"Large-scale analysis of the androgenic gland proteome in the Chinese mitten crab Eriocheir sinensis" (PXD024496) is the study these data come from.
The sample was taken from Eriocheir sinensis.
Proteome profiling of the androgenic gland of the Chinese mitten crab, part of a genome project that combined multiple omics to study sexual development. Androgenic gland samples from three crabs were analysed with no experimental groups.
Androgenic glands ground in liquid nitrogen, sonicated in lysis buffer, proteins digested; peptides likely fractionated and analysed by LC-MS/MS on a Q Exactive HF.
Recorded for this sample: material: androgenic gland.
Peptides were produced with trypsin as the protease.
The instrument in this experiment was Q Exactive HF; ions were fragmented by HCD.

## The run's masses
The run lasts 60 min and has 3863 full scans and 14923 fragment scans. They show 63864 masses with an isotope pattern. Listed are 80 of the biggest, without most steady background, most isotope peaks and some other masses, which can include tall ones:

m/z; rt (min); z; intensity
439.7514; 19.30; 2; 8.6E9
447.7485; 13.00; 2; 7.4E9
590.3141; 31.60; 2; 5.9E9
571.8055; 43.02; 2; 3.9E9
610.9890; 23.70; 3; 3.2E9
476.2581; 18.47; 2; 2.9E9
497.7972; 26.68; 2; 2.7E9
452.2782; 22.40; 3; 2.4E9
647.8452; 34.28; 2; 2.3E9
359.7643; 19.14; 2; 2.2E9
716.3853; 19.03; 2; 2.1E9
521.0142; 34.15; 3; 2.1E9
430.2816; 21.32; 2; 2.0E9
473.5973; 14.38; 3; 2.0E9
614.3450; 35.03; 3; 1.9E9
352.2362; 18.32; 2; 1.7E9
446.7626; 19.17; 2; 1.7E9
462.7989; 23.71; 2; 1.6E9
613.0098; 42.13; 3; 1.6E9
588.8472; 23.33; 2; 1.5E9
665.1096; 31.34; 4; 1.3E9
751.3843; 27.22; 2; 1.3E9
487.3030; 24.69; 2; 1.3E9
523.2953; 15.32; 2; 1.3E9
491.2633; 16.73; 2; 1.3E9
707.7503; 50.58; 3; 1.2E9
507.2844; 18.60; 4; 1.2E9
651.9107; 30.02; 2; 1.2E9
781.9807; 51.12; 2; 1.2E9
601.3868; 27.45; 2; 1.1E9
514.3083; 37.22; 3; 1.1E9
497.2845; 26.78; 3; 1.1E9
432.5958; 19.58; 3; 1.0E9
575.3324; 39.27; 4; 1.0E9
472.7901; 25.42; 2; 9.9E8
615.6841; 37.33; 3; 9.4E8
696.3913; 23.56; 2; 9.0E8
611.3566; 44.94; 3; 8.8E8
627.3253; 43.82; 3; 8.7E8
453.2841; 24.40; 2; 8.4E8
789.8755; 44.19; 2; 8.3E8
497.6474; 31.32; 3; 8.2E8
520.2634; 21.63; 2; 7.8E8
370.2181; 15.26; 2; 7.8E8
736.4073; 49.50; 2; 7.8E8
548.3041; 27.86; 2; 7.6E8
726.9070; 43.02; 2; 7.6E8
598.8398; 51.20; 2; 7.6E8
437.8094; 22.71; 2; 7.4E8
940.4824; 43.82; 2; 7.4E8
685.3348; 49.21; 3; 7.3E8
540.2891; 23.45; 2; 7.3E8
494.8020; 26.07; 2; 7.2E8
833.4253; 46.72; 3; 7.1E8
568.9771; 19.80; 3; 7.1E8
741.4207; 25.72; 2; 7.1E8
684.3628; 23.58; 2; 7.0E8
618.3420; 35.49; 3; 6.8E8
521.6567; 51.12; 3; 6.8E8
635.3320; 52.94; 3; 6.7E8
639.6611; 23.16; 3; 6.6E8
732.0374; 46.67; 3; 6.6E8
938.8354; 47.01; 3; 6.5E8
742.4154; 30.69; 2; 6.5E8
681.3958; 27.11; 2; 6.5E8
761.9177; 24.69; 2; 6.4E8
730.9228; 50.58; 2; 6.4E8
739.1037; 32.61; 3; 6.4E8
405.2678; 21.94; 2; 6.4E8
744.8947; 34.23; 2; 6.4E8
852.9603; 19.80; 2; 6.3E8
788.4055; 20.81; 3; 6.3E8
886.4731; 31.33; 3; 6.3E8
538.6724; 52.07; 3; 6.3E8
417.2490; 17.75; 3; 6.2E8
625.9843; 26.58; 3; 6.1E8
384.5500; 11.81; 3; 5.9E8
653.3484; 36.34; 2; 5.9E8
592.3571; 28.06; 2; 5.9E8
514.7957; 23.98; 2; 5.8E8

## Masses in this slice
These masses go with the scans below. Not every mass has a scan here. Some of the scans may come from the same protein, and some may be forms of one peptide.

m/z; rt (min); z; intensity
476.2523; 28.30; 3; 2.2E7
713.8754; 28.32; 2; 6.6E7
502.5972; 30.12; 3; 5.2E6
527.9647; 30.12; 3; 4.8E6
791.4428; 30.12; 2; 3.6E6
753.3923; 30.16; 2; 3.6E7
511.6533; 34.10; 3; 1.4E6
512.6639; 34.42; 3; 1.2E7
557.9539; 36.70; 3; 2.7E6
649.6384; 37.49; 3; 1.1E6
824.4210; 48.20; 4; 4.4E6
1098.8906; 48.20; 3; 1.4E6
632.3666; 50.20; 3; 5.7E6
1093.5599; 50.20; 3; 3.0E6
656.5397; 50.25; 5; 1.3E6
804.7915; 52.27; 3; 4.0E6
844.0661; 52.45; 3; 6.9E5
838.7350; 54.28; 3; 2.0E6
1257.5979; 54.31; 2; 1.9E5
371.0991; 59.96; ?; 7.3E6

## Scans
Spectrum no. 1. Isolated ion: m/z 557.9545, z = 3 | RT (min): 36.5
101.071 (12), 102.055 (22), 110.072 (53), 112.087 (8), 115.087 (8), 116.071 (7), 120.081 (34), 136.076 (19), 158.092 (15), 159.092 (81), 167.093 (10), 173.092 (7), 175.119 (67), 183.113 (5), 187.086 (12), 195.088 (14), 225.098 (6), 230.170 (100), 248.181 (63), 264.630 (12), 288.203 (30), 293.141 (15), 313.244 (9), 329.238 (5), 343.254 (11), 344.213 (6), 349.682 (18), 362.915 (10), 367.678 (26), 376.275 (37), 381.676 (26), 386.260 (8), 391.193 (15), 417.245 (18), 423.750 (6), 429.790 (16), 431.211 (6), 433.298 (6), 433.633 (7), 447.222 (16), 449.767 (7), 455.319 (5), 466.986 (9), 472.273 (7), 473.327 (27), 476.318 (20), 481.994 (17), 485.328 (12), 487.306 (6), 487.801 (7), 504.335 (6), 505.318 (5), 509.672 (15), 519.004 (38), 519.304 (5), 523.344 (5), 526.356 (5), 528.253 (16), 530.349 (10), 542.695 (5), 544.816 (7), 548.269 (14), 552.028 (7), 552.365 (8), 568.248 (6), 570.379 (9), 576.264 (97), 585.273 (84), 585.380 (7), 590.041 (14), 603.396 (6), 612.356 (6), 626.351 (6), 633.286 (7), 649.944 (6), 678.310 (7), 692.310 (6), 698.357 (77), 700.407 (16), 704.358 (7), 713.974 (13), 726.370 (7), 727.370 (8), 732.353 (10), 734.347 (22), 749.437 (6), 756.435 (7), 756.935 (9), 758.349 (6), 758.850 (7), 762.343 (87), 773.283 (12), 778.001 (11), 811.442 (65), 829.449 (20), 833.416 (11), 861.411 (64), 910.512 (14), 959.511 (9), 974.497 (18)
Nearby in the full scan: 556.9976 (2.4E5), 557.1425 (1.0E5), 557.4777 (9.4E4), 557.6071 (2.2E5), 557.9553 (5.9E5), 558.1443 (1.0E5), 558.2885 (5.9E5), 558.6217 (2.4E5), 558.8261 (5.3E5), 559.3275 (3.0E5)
Proposed sequence: [TMT6plex]-GC[Carbamidomethyl]EWVILGHSER
ID confidence: 0.99
Source protein: Triosephosphate isomerase (E2IQA7, Eriocheir sinensis)
Annotated peaks:
102.055	imm. E
110.072	imm. H
112.087	imm. R-17
158.092	y1-17
159.092	imm. W
167.093	internal GH-28
175.119	y1
195.088	internal GH
225.098	internal HS
230.170	cleaved tag
264.630	y4^2
293.141	y5^2
349.682	y6^2
391.193	y3
447.222	b2
528.253	y4
548.269	a3
568.248	y5-17
576.264	b3
585.273	y5
698.357	y6
734.347	a4
762.343	b4
811.442	y7
833.416	a5
861.411	b5
910.512	y8
974.497	b6

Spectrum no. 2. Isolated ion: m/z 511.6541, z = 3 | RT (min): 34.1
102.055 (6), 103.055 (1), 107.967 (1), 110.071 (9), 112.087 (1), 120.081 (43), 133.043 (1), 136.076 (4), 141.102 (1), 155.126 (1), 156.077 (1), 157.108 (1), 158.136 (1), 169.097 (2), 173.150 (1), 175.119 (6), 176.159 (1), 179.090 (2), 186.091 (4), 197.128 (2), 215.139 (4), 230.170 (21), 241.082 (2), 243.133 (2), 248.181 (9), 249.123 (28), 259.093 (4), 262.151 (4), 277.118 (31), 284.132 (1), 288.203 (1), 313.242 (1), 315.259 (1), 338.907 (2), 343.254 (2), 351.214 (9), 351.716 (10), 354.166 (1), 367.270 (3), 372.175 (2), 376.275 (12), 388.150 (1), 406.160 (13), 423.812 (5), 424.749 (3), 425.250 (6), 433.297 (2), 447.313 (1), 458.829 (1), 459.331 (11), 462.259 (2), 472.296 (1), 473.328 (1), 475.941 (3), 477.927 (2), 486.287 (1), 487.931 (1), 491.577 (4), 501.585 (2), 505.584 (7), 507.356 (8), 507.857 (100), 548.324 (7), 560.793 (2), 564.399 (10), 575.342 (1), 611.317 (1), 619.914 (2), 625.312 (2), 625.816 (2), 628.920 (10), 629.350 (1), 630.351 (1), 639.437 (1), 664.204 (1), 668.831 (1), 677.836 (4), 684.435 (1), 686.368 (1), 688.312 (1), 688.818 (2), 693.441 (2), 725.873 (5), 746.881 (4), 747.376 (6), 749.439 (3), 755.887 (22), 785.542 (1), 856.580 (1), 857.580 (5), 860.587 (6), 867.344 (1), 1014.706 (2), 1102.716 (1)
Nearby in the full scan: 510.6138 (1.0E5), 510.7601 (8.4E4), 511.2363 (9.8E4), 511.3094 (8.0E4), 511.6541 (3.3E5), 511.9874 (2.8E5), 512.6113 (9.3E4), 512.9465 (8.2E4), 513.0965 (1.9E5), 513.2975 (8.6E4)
Proposed sequence: FEELPAIK[TMT6plex]K[TMT6plex]
ID confidence: 0.99
Source protein: glutathione transferase (GST, A0A4D7AIX1, Eriocheir sinensis)
Annotated peaks:
102.055	imm. E
120.081	imm. F
141.102	internal PA-28
169.097	internal PA
215.139	internal EL-28
230.170	cleaved tag
241.082	internal EE-18
243.133	internal EL
249.123	a2
259.093	internal EE
277.118	b2
354.166	internal EEL-18
367.270	y2^2
372.175	internal EEL
376.275	y1
388.150	b3-18
406.160	b3
423.812	y3^2
459.331	y4^2
507.857	y5^2
564.399	y6^2
619.914	y7-18^2
628.920	y7^2
639.437	internal PAIK[TMT6plex]
684.435	y8-18^2
693.441	y8^2
1014.706	y5

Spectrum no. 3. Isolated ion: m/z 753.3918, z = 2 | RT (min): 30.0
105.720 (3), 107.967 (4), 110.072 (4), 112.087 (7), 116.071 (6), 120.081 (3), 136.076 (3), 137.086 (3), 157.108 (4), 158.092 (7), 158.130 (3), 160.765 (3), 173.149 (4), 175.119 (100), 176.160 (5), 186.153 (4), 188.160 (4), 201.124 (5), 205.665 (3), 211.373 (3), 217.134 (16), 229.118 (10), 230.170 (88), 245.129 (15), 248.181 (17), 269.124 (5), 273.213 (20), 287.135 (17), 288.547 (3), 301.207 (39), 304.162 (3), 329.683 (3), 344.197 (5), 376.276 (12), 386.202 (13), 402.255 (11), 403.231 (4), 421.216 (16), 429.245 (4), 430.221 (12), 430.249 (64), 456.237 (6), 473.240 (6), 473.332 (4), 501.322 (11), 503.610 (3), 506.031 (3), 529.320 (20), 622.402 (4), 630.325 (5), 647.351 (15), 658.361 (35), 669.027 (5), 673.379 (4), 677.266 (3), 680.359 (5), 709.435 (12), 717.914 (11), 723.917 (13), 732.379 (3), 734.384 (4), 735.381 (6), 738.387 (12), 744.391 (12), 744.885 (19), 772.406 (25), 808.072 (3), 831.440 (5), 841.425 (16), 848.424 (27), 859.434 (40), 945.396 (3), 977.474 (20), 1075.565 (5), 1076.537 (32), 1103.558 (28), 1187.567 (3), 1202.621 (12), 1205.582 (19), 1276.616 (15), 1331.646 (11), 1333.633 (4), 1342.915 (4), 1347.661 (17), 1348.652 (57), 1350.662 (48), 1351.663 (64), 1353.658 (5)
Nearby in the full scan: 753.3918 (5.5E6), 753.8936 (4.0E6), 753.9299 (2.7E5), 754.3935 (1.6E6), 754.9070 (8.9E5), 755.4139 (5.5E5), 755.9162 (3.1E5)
Proposed sequence: [TMT6plex]-AEVENSPFVER
ID confidence: 0.99
Source protein: Heat shock protein 83 (HSP90, A0AAF0YZZ3, Eriocheir sinensis)
Annotated peaks:
112.087	imm. R-17
120.081	imm. F
157.108	y1-18
158.092	y1-17
175.119	y1
201.124	internal EV-28
217.134	internal PF-28
229.118	internal EV
230.170	cleaved tag
245.129	internal PF
273.213	a1
287.135	y2-17
301.207	b1
304.162	y2
344.197	internal PFV
386.202	y3-17
402.255	a2
403.231	y3
430.249	b2
473.240	internal PFVE
501.322	a3
529.320	b3
630.325	y5-17
647.351	y5
658.361	b4
734.384	y6
744.391	precursor-18^2
744.885	precursor-17^2
772.406	b5
831.440	a6
841.425	b6-18
848.424	y7
859.434	b6
977.474	y8
1075.565	a8
1076.537	y9
1103.558	b8
1187.567	y10-18
1202.621	b9
1205.582	y10

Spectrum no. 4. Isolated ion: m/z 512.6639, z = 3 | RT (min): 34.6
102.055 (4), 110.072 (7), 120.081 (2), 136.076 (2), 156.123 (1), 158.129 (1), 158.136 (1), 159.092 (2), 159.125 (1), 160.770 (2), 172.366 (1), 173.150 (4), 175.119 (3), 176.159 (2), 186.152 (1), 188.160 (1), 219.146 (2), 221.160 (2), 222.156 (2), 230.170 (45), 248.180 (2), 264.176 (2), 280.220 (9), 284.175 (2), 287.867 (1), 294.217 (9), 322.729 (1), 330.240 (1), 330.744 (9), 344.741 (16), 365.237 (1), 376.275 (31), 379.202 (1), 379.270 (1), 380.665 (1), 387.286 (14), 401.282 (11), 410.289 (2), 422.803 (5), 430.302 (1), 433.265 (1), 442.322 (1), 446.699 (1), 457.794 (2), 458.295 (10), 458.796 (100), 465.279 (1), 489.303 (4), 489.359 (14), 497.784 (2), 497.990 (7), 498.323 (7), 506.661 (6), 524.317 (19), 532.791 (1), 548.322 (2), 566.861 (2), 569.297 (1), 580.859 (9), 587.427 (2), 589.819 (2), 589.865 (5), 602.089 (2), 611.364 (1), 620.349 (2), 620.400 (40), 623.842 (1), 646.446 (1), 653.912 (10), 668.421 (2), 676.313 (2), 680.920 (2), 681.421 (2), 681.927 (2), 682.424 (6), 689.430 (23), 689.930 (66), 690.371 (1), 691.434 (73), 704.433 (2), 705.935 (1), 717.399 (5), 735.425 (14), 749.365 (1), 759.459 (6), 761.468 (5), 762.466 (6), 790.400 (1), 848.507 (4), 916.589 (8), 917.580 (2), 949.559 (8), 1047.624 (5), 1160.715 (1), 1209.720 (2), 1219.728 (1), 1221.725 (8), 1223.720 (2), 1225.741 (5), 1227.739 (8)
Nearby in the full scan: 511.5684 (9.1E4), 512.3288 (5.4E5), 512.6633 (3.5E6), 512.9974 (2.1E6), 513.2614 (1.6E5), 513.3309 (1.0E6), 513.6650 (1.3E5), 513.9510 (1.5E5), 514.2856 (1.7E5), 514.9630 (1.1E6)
Proposed sequence: [TMT6plex]-K[TMT6plex]TLDMIK[TMT6plex]
ID confidence: 0.98
Source protein: Heat shock protein 83 (HSP90, A0AAF0YZZ3, Eriocheir sinensis)
Annotated peaks:
230.170	cleaved tag
294.217	b1^2
344.741	b2^2
376.275	y1
401.282	b3^2
458.796	b4^2
489.359	y2
506.661	precursor-18^3
524.317	b5^2
580.859	b6^2
587.427	b1
620.400	y3
735.425	y4
848.507	y5
916.589	b4
949.559	y6
1047.624	b5
1160.715	b6

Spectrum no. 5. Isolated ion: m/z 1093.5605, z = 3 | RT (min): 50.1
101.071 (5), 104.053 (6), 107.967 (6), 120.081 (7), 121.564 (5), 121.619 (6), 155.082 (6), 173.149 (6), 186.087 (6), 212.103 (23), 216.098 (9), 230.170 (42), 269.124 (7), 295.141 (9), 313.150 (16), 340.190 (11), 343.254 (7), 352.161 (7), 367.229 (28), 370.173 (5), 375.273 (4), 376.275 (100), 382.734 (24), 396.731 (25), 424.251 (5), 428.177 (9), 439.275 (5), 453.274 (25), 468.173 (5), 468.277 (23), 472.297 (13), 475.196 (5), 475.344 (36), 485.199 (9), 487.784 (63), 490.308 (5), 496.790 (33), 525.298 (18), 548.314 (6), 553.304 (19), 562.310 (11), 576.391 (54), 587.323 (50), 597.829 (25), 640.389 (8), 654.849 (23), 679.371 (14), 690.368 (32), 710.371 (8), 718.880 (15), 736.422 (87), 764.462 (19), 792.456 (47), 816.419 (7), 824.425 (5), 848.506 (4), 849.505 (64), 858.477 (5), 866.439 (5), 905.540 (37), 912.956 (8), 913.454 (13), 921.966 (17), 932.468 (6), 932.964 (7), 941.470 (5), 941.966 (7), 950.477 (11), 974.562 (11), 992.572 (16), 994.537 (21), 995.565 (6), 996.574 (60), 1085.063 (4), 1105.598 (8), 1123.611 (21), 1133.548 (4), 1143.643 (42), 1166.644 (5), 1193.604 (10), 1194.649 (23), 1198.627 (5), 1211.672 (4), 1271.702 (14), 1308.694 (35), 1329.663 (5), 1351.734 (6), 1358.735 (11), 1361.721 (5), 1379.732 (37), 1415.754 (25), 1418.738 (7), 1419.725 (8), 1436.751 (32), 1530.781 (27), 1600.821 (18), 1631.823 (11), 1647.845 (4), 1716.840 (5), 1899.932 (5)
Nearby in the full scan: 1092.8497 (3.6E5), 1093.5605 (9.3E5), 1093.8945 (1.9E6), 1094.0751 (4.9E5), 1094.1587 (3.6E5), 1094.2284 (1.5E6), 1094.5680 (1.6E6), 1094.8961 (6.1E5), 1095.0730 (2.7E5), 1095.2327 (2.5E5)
Proposed sequence: [TMT6plex]-HTGPGILSMANAGPNTN[Deamidated]GSQFFLC[Carbamidomethyl]TVK[TMT6plex]
ID confidence: 0.99
Source protein: Peptidyl-prolyl cis-trans isomerase (F5ANJ0, Eriocheir sinensis)
Annotated peaks:
101.071	imm. Q
104.053	imm. M
120.081	imm. F
155.082	internal GP
186.087	internal AN
212.103	internal PN
216.098	internal NT
230.170	cleaved tag
269.124	internal GPN
295.141	internal PNT-18
313.150	internal PNT
340.190	b5^2
367.229	b1
370.173	internal GPNT
376.275	y1
396.731	b6^2
428.177	internal PNTN[Deamidated]
453.274	b7^2
468.277	b2
475.344	y2
485.199	internal PNTN[Deamidated]G
487.784	b8-18^2
496.790	b8^2
525.298	b3
553.304	b9-18^2
562.310	b9^2
576.391	y3
597.829	b10^2
654.849	b11^2
679.371	b5
690.368	b12^2
710.371	b13-17^2
718.880	b13^2
736.422	y4
764.462	a6
792.456	b6
816.419	y12^2
824.425	b15^2
849.505	y5
866.439	b16-17^2
905.540	b7
912.956	y14-18^2
913.454	y14-17^2
921.966	y14^2
932.468	b17^2
932.964	b17^2 13C
941.470	y15-18^2
941.966	y15-17^2
950.477	y15^2
974.562	b8-18
992.572	b8
996.574	y6
1105.598	b9-18
1123.611	b9
1133.548	b21-17^2
1143.643	y7
1194.649	b10
1271.702	y8
1308.694	b11
1351.734	a12
1358.735	y9
1361.721	b12-18
1379.732	b12
1415.754	y10
1418.738	b13-18
1419.725	b13-17
1436.751	b13
1530.781	y11
1631.823	y12
1647.845	b15
1899.932	y15

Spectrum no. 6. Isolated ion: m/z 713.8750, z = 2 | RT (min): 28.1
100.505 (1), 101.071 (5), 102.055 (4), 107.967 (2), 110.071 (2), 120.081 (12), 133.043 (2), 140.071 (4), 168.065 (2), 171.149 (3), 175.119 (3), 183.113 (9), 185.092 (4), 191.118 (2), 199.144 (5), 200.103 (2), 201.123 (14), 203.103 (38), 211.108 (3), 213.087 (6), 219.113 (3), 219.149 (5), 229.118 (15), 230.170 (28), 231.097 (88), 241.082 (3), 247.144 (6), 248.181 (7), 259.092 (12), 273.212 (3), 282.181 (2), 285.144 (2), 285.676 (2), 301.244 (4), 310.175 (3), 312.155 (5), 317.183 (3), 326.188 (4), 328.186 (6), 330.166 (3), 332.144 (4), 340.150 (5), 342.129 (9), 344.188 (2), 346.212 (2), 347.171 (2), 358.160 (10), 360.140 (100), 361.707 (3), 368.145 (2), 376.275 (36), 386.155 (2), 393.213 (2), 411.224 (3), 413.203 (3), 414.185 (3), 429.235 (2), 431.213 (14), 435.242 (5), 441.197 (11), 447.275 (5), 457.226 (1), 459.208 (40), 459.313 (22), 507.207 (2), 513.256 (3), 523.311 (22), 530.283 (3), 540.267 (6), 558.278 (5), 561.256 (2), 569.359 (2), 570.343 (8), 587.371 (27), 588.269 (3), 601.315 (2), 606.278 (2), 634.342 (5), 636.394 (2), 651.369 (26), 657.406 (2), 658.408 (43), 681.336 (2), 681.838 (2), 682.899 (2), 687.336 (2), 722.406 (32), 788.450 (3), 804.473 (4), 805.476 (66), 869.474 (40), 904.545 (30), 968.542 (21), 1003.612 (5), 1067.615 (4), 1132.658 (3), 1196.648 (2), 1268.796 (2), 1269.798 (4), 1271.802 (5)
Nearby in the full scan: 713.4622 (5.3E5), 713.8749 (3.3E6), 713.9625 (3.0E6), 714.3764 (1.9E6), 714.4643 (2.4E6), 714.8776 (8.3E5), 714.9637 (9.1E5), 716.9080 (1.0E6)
Proposed sequence: TEEVVFAQM[Oxidation]K[TMT6plex]
ID confidence: 0.99
Source protein: Triosephosphate isomerase (E2IQA7, Eriocheir sinensis)
Annotated peaks:
101.071	imm. Q
102.055	imm. E
120.081	imm. F
171.149	internal VV-28
191.118	internal FA-28
199.144	internal VV
200.103	internal AQ
201.123	internal EV-28
203.103	a2
211.108	internal EV-18
213.087	b2-18
219.113	internal FA
219.149	internal VF-28
229.118	internal EV
230.170	cleaved tag
231.097	b2
241.082	internal EE-18
247.144	internal VF
259.092	internal EE
310.175	internal EVV-18
328.186	internal EVV
332.144	a3
340.150	internal EEV-18
342.129	b3-18
346.212	internal VVF
347.171	internal FAQ
358.160	internal EEV
360.140	b3
376.275	y1
431.213	a4
435.242	y5^2
441.197	b4-18
457.226	internal EEVV
459.208	b4
459.313	y2-64
523.311	y2
530.283	a5
540.267	b5-18
558.278	b5
587.371	y3-64
634.342	y3-17
651.369	y3
658.408	y4-64
687.336	b6-18
722.406	y4
805.476	y5-64
869.474	y5
904.545	y6-64
968.542	y6
1003.612	y7-64
1067.615	y7
1132.658	y8-64
1196.648	y8

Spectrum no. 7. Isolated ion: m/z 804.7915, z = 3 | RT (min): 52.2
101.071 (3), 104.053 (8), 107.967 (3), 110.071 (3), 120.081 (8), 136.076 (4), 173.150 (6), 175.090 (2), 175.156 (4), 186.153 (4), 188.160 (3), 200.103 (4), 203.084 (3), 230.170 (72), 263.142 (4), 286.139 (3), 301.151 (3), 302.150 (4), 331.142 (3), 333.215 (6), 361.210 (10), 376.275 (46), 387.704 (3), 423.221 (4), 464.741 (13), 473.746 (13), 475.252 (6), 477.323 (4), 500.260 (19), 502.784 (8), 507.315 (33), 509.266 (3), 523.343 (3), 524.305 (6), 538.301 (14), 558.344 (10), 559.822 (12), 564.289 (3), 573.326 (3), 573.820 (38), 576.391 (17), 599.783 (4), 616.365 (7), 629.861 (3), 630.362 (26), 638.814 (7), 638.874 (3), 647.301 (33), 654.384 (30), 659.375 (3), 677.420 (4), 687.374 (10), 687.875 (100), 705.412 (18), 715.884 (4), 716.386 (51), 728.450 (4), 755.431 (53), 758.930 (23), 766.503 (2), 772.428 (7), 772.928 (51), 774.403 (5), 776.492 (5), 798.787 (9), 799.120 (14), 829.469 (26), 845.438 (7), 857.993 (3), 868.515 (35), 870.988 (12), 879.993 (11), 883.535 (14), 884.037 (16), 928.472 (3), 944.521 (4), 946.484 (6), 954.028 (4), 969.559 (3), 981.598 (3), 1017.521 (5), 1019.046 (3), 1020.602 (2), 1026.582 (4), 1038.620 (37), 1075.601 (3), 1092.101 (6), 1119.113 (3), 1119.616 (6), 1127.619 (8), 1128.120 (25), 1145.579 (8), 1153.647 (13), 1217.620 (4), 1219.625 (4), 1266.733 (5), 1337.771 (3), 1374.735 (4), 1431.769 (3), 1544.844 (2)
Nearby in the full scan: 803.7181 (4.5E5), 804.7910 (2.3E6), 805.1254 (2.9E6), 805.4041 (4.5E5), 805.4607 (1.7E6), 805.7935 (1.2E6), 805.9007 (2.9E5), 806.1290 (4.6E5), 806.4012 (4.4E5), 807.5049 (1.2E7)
Proposed sequence: [TMT6plex]-MNGDK[TMT6plex]AAIDGIITFMK[TMT6plex]
ID confidence: 0.99
Source protein: Triosephosphate isomerase (E2IQA7, Eriocheir sinensis)
Annotated peaks:
104.053	imm. M
120.081	imm. F
230.170	cleaved tag
286.139	internal IDG
333.215	a1
361.210	b1
376.275	y1
475.252	b2
502.784	b5^2
507.315	y2
538.301	b6^2
573.820	b7^2
630.362	b8^2
647.301	b4
654.384	y3
687.875	b9^2
716.386	b10^2
755.431	y4
772.928	b11^2
798.787	precursor-18^3
799.120	precursor-17^3
829.469	b12^2
868.515	y5
870.988	b13-18^2
879.993	b13^2
883.535	y12^2
884.037	y12^2 13C
944.521	b14-18^2
969.559	y14^2
981.598	y6
1019.046	b15^2
1020.602	y7-18
1026.582	y15^2
1038.620	y7
1075.601	b6
1153.647	y8
1266.733	y9
1337.771	y10
1374.735	b9
1431.769	b10
1544.844	b11

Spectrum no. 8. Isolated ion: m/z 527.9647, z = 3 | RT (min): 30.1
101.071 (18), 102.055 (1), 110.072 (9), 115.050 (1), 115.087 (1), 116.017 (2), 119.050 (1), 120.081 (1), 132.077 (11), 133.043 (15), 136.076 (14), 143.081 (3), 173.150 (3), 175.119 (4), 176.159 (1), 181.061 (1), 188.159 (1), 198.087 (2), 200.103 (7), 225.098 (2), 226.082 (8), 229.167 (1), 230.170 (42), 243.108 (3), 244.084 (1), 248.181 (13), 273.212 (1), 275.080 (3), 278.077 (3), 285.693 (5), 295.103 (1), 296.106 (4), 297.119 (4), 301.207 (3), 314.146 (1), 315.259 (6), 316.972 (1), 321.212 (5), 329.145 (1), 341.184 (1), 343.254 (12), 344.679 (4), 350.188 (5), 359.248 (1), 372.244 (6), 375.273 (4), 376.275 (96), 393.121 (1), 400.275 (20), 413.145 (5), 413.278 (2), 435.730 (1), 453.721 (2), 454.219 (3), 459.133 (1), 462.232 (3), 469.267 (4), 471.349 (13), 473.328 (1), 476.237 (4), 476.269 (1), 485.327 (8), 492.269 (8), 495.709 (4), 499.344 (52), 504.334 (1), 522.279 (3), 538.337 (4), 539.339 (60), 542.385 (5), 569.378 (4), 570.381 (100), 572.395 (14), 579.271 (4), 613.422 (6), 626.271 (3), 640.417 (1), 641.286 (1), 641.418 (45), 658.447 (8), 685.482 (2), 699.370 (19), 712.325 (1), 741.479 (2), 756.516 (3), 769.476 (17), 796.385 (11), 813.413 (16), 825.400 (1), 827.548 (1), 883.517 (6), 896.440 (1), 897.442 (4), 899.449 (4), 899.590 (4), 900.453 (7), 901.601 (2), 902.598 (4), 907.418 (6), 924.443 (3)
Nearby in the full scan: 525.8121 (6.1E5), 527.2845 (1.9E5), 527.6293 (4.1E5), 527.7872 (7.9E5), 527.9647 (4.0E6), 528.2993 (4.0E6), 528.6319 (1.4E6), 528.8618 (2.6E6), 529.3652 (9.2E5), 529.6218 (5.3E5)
Proposed sequence: [TMT6plex]-IGVAAQNC[Carbamidomethyl]YK[TMT6plex]
ID confidence: 0.99
Source protein: Triosephosphate isomerase (E2IQA7, Eriocheir sinensis)
Annotated peaks:
101.071	imm. Q
115.087	internal AA-28
133.043	imm. C(cam)
136.076	imm. Y
143.081	internal AA
200.103	internal AQ
230.170	cleaved tag
243.108	internal QN
275.080	internal NC[Carbamidomethyl]
314.146	internal AQN
315.259	a1
343.254	b1
350.188	y3^2
359.248	y1-17
376.275	y1
400.275	b2
471.349	a3
499.344	b3
539.339	y2
542.385	a4
570.381	b4
613.422	a5
641.418	b5
699.370	y3
741.479	a6
769.476	b6
796.385	y4-17
813.413	y4
883.517	b7
924.443	y5-17

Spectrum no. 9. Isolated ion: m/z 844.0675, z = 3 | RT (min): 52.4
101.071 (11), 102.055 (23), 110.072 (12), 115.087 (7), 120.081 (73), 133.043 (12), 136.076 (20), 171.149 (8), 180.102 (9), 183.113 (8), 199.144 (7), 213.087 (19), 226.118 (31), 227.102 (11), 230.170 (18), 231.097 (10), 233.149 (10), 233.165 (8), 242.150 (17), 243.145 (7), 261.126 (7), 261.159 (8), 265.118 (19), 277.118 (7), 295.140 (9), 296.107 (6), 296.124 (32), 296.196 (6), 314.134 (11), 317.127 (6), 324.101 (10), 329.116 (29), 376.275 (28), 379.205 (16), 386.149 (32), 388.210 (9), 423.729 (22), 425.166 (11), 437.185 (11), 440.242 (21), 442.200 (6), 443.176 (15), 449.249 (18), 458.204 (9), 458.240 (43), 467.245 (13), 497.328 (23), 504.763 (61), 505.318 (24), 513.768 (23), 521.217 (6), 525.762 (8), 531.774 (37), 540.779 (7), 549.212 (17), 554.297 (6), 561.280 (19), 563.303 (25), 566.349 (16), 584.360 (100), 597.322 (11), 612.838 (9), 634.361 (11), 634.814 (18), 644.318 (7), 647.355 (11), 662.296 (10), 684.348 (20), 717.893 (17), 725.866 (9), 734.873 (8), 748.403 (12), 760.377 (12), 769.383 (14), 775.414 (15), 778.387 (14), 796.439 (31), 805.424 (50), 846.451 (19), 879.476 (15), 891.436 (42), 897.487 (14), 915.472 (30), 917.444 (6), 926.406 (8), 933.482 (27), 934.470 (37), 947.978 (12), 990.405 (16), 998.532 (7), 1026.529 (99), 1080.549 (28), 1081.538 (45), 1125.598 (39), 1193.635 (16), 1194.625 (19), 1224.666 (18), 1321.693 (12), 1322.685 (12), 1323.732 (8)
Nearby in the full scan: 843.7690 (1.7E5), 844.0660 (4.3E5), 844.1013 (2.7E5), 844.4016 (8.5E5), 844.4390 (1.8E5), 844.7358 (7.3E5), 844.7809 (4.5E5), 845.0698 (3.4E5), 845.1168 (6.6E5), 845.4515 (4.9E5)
Proposed sequence: [TMT6plex]-GPLSPDTEVVVGC[Carbamidomethyl]PQC[Carbamidomethyl]YLM[Oxidation]Y
ID confidence: 0.99
Source protein: Triosephosphate isomerase (E2IQA7, Eriocheir sinensis)
Annotated peaks:
101.071	imm. Q
102.055	imm. E
133.043	imm. C(cam)
136.076	imm. Y
230.170	cleaved tag
265.118	y2-64
296.124	internal PDT-18
314.134	internal PDT
317.127	internal VGC[Carbamidomethyl]
329.116	y2
386.149	internal C[Carbamidomethyl]PQ
437.185	internal C[Carbamidomethyl]YL
442.200	y3
443.176	internal PDTE
497.328	b3
549.212	internal PQC[Carbamidomethyl]Y
566.349	b4-18
584.360	b4
662.296	internal PQC[Carbamidomethyl]YL
796.439	b6
879.476	b7-18
897.487	b7
926.406	y7-64
990.405	y7
998.532	a8
1026.529	b8
1125.598	b9
1224.666	b10
1323.732	b11

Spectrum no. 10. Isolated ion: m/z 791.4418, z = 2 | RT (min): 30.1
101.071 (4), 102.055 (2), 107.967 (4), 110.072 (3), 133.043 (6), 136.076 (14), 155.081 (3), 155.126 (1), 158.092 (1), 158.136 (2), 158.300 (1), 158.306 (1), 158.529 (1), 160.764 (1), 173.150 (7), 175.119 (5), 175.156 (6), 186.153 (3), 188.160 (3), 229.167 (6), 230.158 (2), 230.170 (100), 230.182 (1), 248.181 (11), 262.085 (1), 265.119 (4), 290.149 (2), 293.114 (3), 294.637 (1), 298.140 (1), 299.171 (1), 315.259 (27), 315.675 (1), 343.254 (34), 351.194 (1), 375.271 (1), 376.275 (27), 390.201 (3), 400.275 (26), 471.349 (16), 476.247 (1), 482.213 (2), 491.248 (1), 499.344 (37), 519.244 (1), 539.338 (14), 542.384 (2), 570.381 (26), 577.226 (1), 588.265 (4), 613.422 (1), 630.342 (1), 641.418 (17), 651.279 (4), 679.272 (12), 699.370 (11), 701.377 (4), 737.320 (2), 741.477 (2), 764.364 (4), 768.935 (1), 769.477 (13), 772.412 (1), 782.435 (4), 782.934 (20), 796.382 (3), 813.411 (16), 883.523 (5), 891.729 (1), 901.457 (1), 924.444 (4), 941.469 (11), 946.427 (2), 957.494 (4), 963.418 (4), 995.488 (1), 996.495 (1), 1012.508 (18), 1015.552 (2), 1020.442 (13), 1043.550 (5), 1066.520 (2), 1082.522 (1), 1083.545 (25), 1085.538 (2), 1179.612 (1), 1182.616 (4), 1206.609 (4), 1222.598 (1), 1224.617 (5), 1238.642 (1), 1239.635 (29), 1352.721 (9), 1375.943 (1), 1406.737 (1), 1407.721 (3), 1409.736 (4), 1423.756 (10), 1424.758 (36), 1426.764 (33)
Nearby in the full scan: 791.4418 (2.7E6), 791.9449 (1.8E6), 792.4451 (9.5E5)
The same neutral mass as scan 8, at another charge and at about the same time. Shared peaks include scan 8's b4, b5, b6, b7, y1, y2, y3 and y4.
Proposed sequence: [TMT6plex]-IGVAAQNC[Carbamidomethyl]YK[TMT6plex]
ID confidence: 0.99
Source protein: Triosephosphate isomerase (E2IQA7, Eriocheir sinensis)
Annotated peaks:
101.071	imm. Q
133.043	imm. C(cam)
136.076	imm. Y
230.170	cleaved tag
299.171	internal GVAA
315.259	a1
343.254	b1
376.275	y1
400.275	b2
471.349	a3
499.344	b3
539.338	y2
542.384	a4
570.381	b4
613.422	a5
641.418	b5
699.370	y3
741.477	a6
769.477	b6
782.435	precursor-18^2
782.934	precursor-17^2
796.382	y4-17
813.411	y4
883.523	b7
924.444	y5-17
941.469	y5
995.488	y6-17
996.495	y6-17 13C
1012.508	y6
1015.552	a8
1043.550	b8
1066.520	y7-17
1083.545	y7
1182.616	y8
1206.609	b9
1222.598	y9-17
1239.635	y9

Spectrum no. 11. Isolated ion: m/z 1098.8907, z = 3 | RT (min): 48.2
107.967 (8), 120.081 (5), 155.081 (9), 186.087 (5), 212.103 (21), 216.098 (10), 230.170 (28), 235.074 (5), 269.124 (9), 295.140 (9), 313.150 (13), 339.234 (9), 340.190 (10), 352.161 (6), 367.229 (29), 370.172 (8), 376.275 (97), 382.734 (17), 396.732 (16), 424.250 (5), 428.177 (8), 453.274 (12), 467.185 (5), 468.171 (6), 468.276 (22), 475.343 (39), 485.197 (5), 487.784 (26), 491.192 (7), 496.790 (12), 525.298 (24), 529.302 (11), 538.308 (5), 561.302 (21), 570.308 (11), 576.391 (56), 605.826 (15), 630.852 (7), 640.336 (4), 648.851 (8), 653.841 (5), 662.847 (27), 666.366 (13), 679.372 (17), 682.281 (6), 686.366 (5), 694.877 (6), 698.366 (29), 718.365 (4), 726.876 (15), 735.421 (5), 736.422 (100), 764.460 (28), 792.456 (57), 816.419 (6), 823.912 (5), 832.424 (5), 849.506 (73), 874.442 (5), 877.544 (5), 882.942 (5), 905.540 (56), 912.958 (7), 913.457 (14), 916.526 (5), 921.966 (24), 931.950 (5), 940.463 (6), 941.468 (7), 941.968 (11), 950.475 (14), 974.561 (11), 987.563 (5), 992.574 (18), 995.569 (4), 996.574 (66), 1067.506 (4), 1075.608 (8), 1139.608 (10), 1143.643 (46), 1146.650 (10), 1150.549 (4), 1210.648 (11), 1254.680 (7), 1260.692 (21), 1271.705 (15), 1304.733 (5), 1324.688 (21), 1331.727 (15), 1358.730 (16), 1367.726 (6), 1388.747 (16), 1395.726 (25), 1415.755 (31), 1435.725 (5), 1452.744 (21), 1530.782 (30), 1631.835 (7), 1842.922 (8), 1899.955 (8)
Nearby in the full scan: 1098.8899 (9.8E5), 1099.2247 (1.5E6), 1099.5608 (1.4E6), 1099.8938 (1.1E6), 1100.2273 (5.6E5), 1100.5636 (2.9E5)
Against scan 5, this peptide measures about 15.99 Da heavier. Recurring here: scan 5's y9, y10, y11, y12, y12^2, y14^2, y15 and y15^2. Moved by the same mass, divided by the ion's charge: scan 5's b9 to 1139.608, b9^2 to 570.308, b10 to 1210.648, b10^2 to 605.826, b11 to 1324.688.
Proposed sequence: [TMT6plex]-HTGPGILSM[Oxidation]ANAGPNTN[Deamidated]GSQFFLC[Carbamidomethyl]TVK[TMT6plex]
ID confidence: 0.99
Source protein: Peptidyl-prolyl cis-trans isomerase (F5ANJ0, Eriocheir sinensis)
Annotated peaks:
120.081	imm. F
155.081	internal GP
186.087	internal AN
212.103	internal PN
216.098	internal NT
230.170	cleaved tag
235.074	internal SM[Oxidation]
269.124	internal GPN
295.140	internal PNT-18
313.150	internal PNT
339.234	a1
340.190	b5^2
367.229	b1
370.172	internal GPNT
376.275	y1
396.732	b6^2
428.177	internal PNTN[Deamidated]
453.274	b7^2
468.276	b2
475.343	y2
485.197	internal PNTN[Deamidated]G
487.784	b8-18^2
496.790	b8^2
525.298	b3
561.302	b9-18^2
570.308	b9^2
576.391	y3
605.826	b10^2
653.841	b11-18^2
662.847	b11^2
679.372	b5
698.366	b12^2
718.365	b13-17^2
726.876	b13^2
736.422	y4
764.460	a6
792.456	b6
816.419	y12^2
823.912	b15-17^2
832.424	b15^2
849.506	y5
874.442	b16-17^2
877.544	a7
882.942	b16^2
905.540	b7
912.958	y14-18^2
913.457	y14-17^2
921.966	y14^2
931.950	b17-17^2
940.463	b17^2
941.468	y15-18^2
941.968	y15-17^2
950.475	y15^2
974.561	b8-18
992.574	b8
996.574	y6
1067.506	b20-18^2
1075.608	b9-64
1139.608	b9
1143.643	y7
1146.650	b10-64
1210.648	b10
1254.680	y8-17
1260.692	b11-64
1271.705	y8
1324.688	b11
1331.727	b12-64
1358.730	y9
1367.726	a12
1388.747	b13-64
1395.726	b12
1415.755	y10
1435.725	b13-17
1452.744	b13
1530.782	y11
1631.835	y12
1842.922	y14
1899.955	y15

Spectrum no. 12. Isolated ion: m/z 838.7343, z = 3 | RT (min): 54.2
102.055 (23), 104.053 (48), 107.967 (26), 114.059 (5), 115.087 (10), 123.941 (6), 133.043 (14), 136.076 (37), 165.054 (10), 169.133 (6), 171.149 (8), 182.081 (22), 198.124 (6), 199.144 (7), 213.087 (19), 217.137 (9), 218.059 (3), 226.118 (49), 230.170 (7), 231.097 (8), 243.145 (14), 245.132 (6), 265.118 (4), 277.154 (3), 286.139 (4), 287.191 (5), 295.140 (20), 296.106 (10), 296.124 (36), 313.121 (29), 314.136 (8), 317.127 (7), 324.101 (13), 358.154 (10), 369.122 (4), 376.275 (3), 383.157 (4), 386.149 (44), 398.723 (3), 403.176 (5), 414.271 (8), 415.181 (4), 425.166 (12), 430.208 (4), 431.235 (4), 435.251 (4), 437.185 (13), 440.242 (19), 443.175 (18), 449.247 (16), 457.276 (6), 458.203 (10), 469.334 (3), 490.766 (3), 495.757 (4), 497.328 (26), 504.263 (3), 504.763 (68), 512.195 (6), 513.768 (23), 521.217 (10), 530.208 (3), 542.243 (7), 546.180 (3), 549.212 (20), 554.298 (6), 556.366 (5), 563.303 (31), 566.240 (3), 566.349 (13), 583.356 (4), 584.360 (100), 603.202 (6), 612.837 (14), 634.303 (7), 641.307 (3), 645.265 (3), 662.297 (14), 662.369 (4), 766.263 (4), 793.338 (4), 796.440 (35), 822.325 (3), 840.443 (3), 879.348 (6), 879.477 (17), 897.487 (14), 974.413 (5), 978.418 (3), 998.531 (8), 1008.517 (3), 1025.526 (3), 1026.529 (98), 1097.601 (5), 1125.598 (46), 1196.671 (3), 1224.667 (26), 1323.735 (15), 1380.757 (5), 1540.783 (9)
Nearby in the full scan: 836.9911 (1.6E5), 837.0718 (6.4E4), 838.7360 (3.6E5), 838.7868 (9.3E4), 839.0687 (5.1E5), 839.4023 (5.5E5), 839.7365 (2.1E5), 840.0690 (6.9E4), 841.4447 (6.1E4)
Against scan 9, the neutral mass is about 16.00 Da lighter. The peaks in common include scan 9's b3, b4, b6, b7, b8, b9, b10 and b11. Moved by the same mass: that scan's y2 to 313.121, y7 to 974.413.
Proposed sequence: [TMT6plex]-GPLSPDTEVVVGC[Carbamidomethyl]PQC[Carbamidomethyl]YLMY
ID confidence: 0.99
Source protein: Triosephosphate isomerase (E2IQA7, Eriocheir sinensis)
Annotated peaks:
102.055	imm. E
104.053	imm. M
133.043	imm. C(cam)
136.076	imm. Y
171.149	internal VV-28
182.081	y1
198.124	internal PQ-28
199.144	internal VV
213.087	internal PD
217.137	internal LM-28
218.059	internal GC[Carbamidomethyl]
226.118	internal PQ
230.170	cleaved tag
231.097	internal TE
245.132	internal LM
277.154	internal YL
287.191	b1
296.106	internal C[Carbamidomethyl]Y-28
296.124	internal PDT-18
313.121	y2
314.136	internal PDT
317.127	internal VGC[Carbamidomethyl]
324.101	internal C[Carbamidomethyl]Y
386.149	internal C[Carbamidomethyl]PQ
437.185	internal C[Carbamidomethyl]YL
443.175	internal PDTE
469.334	a3
497.328	b3
542.243	internal PDTEV
546.180	internal C[Carbamidomethyl]PQC[Carbamidomethyl]
549.212	internal PQC[Carbamidomethyl]Y
556.366	a4
566.349	b4-18
584.360	b4
662.297	internal PQC[Carbamidomethyl]YL
793.338	internal PQC[Carbamidomethyl]YLM
796.440	b6
879.477	b7-18
897.487	b7
974.413	y7
998.531	a8
1008.517	b8-18
1026.529	b8
1097.601	a9
1125.598	b9
1196.671	a10
1224.667	b10
1323.735	b11
1380.757	b12
1540.783	b13

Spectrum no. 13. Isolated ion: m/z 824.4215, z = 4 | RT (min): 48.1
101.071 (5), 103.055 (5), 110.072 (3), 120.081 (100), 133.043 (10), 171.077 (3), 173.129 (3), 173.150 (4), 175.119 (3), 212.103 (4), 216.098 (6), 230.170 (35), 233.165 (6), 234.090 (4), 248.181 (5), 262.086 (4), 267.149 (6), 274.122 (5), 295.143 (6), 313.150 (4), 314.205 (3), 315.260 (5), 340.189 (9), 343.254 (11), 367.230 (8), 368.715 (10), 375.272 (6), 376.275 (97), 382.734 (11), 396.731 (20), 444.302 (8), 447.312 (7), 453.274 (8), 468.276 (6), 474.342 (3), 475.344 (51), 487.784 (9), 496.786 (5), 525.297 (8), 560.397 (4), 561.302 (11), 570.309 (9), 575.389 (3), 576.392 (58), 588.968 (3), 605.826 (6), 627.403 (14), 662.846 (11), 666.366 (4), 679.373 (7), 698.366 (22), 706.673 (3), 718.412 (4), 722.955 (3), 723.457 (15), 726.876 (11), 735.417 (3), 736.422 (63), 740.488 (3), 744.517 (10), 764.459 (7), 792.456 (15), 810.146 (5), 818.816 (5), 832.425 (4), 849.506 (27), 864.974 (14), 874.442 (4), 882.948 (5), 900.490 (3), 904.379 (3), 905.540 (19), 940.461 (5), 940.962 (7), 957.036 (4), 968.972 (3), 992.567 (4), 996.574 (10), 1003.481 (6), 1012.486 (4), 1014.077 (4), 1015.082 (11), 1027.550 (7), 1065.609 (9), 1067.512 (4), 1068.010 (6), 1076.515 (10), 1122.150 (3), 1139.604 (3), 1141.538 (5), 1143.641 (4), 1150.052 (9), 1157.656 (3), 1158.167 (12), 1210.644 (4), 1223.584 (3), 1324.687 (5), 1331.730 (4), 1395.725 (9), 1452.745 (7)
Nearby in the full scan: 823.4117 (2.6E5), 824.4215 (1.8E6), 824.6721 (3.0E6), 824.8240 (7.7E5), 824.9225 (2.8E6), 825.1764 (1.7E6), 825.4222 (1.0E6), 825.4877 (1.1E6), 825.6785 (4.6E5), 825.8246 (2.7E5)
The same neutral mass as scan 11, at another charge and at about the same time. Recurring here: that scan's b17^2, y1, y2, y3, y4, y5, y6 and y7.
Proposed sequence: [TMT6plex]-HTGPGILSM[Oxidation]ANAGPNTN[Deamidated]GSQFFLC[Carbamidomethyl]TVK[TMT6plex]
ID confidence: 0.98
Source protein: Peptidyl-prolyl cis-trans isomerase (F5ANJ0, Eriocheir sinensis)
Annotated peaks:
101.071	imm. Q
110.072	imm. H
120.081	imm. F
133.043	imm. C(cam)
212.103	internal PN
216.098	internal NT
230.170	cleaved tag
234.090	internal C[Carbamidomethyl]T-28
262.086	internal C[Carbamidomethyl]T
267.149	internal FF-28
274.122	internal LC[Carbamidomethyl]
295.143	internal FF
313.150	internal PNT
314.205	internal ILS
340.189	b5^2
367.230	b1
368.715	y4^2
376.275	y1
396.731	b6^2
453.274	b7^2
468.276	b2
475.344	y2
487.784	b8-18^2
496.786	b8^2
525.297	b3
561.302	b9-18^2
570.309	b9^2
576.392	y3
605.826	b10^2
662.846	b11^2
679.373	b5
698.366	b12^2
718.412	y4-18
726.876	b13^2
736.422	y4
764.459	a6
792.456	b6
832.425	b15^2
849.506	y5
874.442	b16-17^2
882.948	b16^2
905.540	b7
940.461	b17^2
940.962	b17^2 13C
968.972	b18^2
992.567	b8
996.574	y6
1003.481	b19-18^2
1012.486	b19^2
1067.512	b20-18^2
1068.010	b20-17^2
1076.515	b20^2
1139.604	b9
1141.538	b21-17^2
1143.641	y7
1150.052	b21^2
1210.644	b10
1223.584	b22^2
1324.687	b11
1331.730	b12-64
1395.725	b12
1452.745	b13

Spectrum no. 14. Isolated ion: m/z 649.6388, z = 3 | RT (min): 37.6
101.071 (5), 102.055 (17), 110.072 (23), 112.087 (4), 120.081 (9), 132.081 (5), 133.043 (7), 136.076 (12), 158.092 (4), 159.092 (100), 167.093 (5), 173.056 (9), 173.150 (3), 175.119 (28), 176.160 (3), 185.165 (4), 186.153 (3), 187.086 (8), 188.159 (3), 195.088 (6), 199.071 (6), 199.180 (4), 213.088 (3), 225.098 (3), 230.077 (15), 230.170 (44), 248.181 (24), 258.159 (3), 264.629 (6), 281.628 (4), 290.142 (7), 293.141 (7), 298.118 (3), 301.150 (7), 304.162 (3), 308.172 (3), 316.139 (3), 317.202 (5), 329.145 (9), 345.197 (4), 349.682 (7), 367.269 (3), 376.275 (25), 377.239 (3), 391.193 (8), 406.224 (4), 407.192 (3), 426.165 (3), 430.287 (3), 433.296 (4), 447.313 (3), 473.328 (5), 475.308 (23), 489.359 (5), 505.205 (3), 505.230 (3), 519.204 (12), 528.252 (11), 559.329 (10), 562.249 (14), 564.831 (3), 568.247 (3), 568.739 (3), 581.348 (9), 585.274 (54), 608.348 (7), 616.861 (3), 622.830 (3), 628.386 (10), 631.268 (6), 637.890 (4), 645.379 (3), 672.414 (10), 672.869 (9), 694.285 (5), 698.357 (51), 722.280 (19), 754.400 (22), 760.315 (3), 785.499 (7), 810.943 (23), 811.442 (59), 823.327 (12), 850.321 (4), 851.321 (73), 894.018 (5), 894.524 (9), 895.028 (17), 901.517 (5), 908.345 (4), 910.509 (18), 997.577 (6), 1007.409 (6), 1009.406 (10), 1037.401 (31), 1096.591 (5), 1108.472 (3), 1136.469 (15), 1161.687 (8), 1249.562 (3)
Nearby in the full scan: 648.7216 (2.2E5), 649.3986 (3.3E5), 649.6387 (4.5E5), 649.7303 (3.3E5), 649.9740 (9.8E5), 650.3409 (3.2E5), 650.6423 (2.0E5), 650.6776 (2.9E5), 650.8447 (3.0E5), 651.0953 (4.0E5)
Compared with scan 1, the neutral mass is about 275.05 Da heavier. The peaks in common include that scan's y4, y4^2, y5, y5^2, y6, y6^2, y7 and y8. Shifted by that mass: that scan's b2 to 722.280 (b4 here), b3 to 851.321 (b5 here), b4 to 1037.401 (b6 here), b5 to 1136.469 (b7 here), b6 to 1249.562 (b8 here).
Proposed sequence: [TMT6plex]-DC[Carbamidomethyl]GC[Carbamidomethyl]EWVILGHSER
ID confidence: 0.99
Source protein: Triosephosphate isomerase (E2IQA7, Eriocheir sinensis)
Annotated peaks:
102.055	imm. E
110.072	imm. H
112.087	imm. R-17
133.043	imm. C(cam)
158.092	y1-17
159.092	imm. W
167.093	internal GH-28
175.119	y1
195.088	internal GH
225.098	internal HS
230.170	cleaved tag
264.629	y4^2
293.141	y5^2
304.162	y2
308.172	internal LGH
317.202	a1
345.197	b1
349.682	y6^2
391.193	y3
406.224	y7^2
505.230	b2
528.252	y4
562.249	b3
568.247	y5-17
585.274	y5
694.285	a4
698.357	y6
722.280	b4
811.442	y7
823.327	a5
851.321	b5
910.509	y8
1009.406	a6
1037.401	b6
1096.591	y9
1108.472	a7
1136.469	b7
1249.562	b8

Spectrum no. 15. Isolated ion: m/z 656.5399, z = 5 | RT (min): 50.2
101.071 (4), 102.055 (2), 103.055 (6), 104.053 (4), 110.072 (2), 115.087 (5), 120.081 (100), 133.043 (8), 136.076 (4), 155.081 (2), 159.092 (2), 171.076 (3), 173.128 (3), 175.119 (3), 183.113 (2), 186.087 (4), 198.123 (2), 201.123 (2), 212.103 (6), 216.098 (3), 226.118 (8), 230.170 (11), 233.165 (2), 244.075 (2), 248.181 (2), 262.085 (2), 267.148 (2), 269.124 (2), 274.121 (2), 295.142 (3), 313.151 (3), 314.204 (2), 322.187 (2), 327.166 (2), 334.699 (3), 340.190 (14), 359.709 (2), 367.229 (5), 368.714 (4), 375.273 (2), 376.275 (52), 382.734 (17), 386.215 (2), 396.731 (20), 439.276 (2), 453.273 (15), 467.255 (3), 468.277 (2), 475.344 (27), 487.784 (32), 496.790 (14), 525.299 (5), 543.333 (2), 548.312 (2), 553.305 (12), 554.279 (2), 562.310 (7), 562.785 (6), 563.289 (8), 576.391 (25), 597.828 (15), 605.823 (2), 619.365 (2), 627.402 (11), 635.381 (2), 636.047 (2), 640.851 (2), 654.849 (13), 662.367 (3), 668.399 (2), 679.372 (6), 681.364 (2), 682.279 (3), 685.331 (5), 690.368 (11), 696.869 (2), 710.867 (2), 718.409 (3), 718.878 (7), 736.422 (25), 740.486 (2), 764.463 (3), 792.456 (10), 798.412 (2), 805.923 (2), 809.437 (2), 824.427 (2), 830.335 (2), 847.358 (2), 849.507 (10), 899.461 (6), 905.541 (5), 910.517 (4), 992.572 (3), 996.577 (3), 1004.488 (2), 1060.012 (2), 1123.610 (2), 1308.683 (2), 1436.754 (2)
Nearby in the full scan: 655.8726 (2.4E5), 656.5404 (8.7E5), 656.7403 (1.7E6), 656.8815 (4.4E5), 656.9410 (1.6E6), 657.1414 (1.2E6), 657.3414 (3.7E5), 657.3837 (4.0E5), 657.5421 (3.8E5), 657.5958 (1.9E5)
The same neutral mass as scan 5, at another charge and at about the same time. Shared peaks include scan 5's b13^2, b15^2, y1, y2, y3, y4, y5 and y6.
Proposed sequence: [TMT6plex]-HTGPGILSMANAGPNTN[Deamidated]GSQFFLC[Carbamidomethyl]TVK[TMT6plex]
ID confidence: 0.85
Source protein: Peptidyl-prolyl cis-trans isomerase (F5ANJ0, Eriocheir sinensis)
Annotated peaks:
101.071	imm. Q
104.053	imm. M
110.072	imm. H
120.081	imm. F
133.043	imm. C(cam)
155.081	internal GP
173.128	internal LS-28
183.113	internal LS-18
186.087	internal AN
201.123	internal LS
212.103	internal PN
216.098	internal NT
226.118	internal AGP
230.170	cleaved tag
244.075	internal C[Carbamidomethyl]T-18
262.085	internal C[Carbamidomethyl]T
267.148	internal FF-28
269.124	internal GPN
274.121	internal LC[Carbamidomethyl]
295.142	internal FF
313.151	internal PNT
314.204	internal ILS
340.190	b5^2
359.709	y4-18^2
367.229	b1
368.714	y4^2
376.275	y1
396.731	b6^2
453.273	b7^2
468.277	b2
475.344	y2
487.784	b8-18^2
496.790	b8^2
525.299	b3
553.305	b9-18^2
562.310	b9^2
576.391	y3
597.828	b10^2
654.849	b11^2
679.372	b5
681.364	b12-18^2
690.368	b12^2
718.409	y4-18
718.878	b13^2
736.422	y4
764.463	a6
792.456	b6
824.427	b15^2
849.507	y5
905.541	b7
992.572	b8
996.577	y6
1004.488	b19^2
1060.012	b20-17^2
1123.610	b9
1308.683	b11
1436.754	b13

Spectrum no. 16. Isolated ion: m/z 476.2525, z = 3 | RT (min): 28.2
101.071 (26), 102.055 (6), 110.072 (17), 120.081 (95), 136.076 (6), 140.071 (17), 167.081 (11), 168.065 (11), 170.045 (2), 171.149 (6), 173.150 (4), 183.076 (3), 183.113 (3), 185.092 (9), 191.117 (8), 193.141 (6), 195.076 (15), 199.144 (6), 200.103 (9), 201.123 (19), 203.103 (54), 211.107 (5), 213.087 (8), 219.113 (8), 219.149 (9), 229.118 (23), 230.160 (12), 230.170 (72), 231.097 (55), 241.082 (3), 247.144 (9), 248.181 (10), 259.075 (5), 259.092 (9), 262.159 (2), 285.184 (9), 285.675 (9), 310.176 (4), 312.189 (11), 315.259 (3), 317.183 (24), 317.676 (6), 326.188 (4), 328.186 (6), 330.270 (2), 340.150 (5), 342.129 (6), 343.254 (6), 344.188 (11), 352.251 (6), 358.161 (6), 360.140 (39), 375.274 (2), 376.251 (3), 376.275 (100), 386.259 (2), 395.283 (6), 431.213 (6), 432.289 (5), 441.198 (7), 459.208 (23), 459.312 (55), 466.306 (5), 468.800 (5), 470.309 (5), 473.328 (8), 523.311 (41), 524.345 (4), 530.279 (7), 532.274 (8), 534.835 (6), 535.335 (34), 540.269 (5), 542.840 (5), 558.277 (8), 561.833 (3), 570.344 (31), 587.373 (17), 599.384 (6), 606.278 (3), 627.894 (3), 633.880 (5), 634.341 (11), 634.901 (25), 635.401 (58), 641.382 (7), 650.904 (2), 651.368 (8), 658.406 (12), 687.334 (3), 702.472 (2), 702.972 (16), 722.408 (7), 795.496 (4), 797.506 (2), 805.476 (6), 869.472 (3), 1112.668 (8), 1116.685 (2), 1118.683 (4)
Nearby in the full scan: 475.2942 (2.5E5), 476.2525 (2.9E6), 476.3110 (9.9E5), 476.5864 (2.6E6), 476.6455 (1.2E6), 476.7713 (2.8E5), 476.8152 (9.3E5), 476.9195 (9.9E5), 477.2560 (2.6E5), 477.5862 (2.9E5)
Same neutral mass as scan 6, at another charge and at about the same time. The peaks in common include that scan's b3, b4, b5, y1, y2, y3, y4 and y5.
Proposed sequence: TEEVVFAQM[Oxidation]K[TMT6plex]
ID confidence: 0.99
Source protein: Triosephosphate isomerase (E2IQA7, Eriocheir sinensis)
Annotated peaks:
101.071	imm. Q
102.055	imm. E
120.081	imm. F
203.103	a2
213.087	b2-18
230.160	y2-64^2
230.170	cleaved tag
231.097	b2
262.159	y2^2
310.176	internal EVV-18
317.676	y3-17^2
326.188	y3^2
328.186	internal EVV
340.150	internal EEV-18
342.129	b3-18
358.161	internal EEV
360.140	b3
376.275	y1
431.213	a4
441.198	b4-18
459.208	b4
459.312	y2-64
523.311	y2
530.279	a5
540.269	b5-18
558.277	b5
587.373	y3-64
634.341	y3-17
651.368	y3
658.406	y4-64
687.334	b6-18
722.408	y4
805.476	y5-64
869.472	y5

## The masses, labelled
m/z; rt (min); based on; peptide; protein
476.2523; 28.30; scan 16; TEEVVFAQM[Oxidation]K[TMT6plex]; Triosephosphate isomerase (E2IQA7)
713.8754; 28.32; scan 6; TEEVVFAQM[Oxidation]K[TMT6plex]; Triosephosphate isomerase (E2IQA7)
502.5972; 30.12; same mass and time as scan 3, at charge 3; [TMT6plex]-AEVENSPFVER; HSP90
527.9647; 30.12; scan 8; [TMT6plex]-IGVAAQNC[Carbamidomethyl]YK[TMT6plex]; Triosephosphate isomerase (E2IQA7)
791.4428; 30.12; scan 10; [TMT6plex]-IGVAAQNC[Carbamidomethyl]YK[TMT6plex]; Triosephosphate isomerase (E2IQA7)
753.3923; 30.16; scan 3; [TMT6plex]-AEVENSPFVER; HSP90
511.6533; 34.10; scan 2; FEELPAIK[TMT6plex]K[TMT6plex]; GST
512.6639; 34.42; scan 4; [TMT6plex]-K[TMT6plex]TLDMIK[TMT6plex]; HSP90
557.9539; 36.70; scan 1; [TMT6plex]-GC[Carbamidomethyl]EWVILGHSER; Triosephosphate isomerase (E2IQA7)
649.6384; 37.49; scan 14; [TMT6plex]-DC[Carbamidomethyl]GC[Carbamidomethyl]EWVILGHSER; Triosephosphate isomerase (E2IQA7)
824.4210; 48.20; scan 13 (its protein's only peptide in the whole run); [TMT6plex]-HTGPGILSM[Oxidation]ANAGPNTN[Deamidated]GSQFFLC[Carbamidomethyl]TVK[TMT6plex]; Peptidyl-prolyl cis-trans isomerase (F5ANJ0) (rests on one peptide)
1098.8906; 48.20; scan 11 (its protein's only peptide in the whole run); [TMT6plex]-HTGPGILSM[Oxidation]ANAGPNTN[Deamidated]GSQFFLC[Carbamidomethyl]TVK[TMT6plex]; Peptidyl-prolyl cis-trans isomerase (F5ANJ0) (rests on one peptide)
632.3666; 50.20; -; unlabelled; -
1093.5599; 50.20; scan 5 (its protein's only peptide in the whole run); [TMT6plex]-HTGPGILSMANAGPNTN[Deamidated]GSQFFLC[Carbamidomethyl]TVK[TMT6plex]; Peptidyl-prolyl cis-trans isomerase (F5ANJ0) (rests on one peptide)
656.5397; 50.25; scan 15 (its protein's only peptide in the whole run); [TMT6plex]-HTGPGILSMANAGPNTN[Deamidated]GSQFFLC[Carbamidomethyl]TVK[TMT6plex]; Peptidyl-prolyl cis-trans isomerase (F5ANJ0) (rests on one peptide)
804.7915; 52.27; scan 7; [TMT6plex]-MNGDK[TMT6plex]AAIDGIITFMK[TMT6plex]; Triosephosphate isomerase (E2IQA7)
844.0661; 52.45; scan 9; [TMT6plex]-GPLSPDTEVVVGC[Carbamidomethyl]PQC[Carbamidomethyl]YLM[Oxidation]Y; Triosephosphate isomerase (E2IQA7)
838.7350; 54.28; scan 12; [TMT6plex]-GPLSPDTEVVVGC[Carbamidomethyl]PQC[Carbamidomethyl]YLMY; Triosephosphate isomerase (E2IQA7)
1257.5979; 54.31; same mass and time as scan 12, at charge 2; [TMT6plex]-GPLSPDTEVVVGC[Carbamidomethyl]PQC[Carbamidomethyl]YLMY; Triosephosphate isomerase (E2IQA7)
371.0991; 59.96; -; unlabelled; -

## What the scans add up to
- Scans 1, 6, 7, 8, 9, 10, 12, 14 and 16: 6 peptides of Triosephosphate isomerase (E2IQA7, Eriocheir sinensis). These scans cover residues 15-50, 59-68, 85-98 and 139-148 of its 248 residues.
- Scans 3 and 4: 2 peptides of Heat shock protein 83 (HSP90, A0AAF0YZZ3, Eriocheir sinensis). These scans cover residues 464-470 and 542-552 of its 788 residues.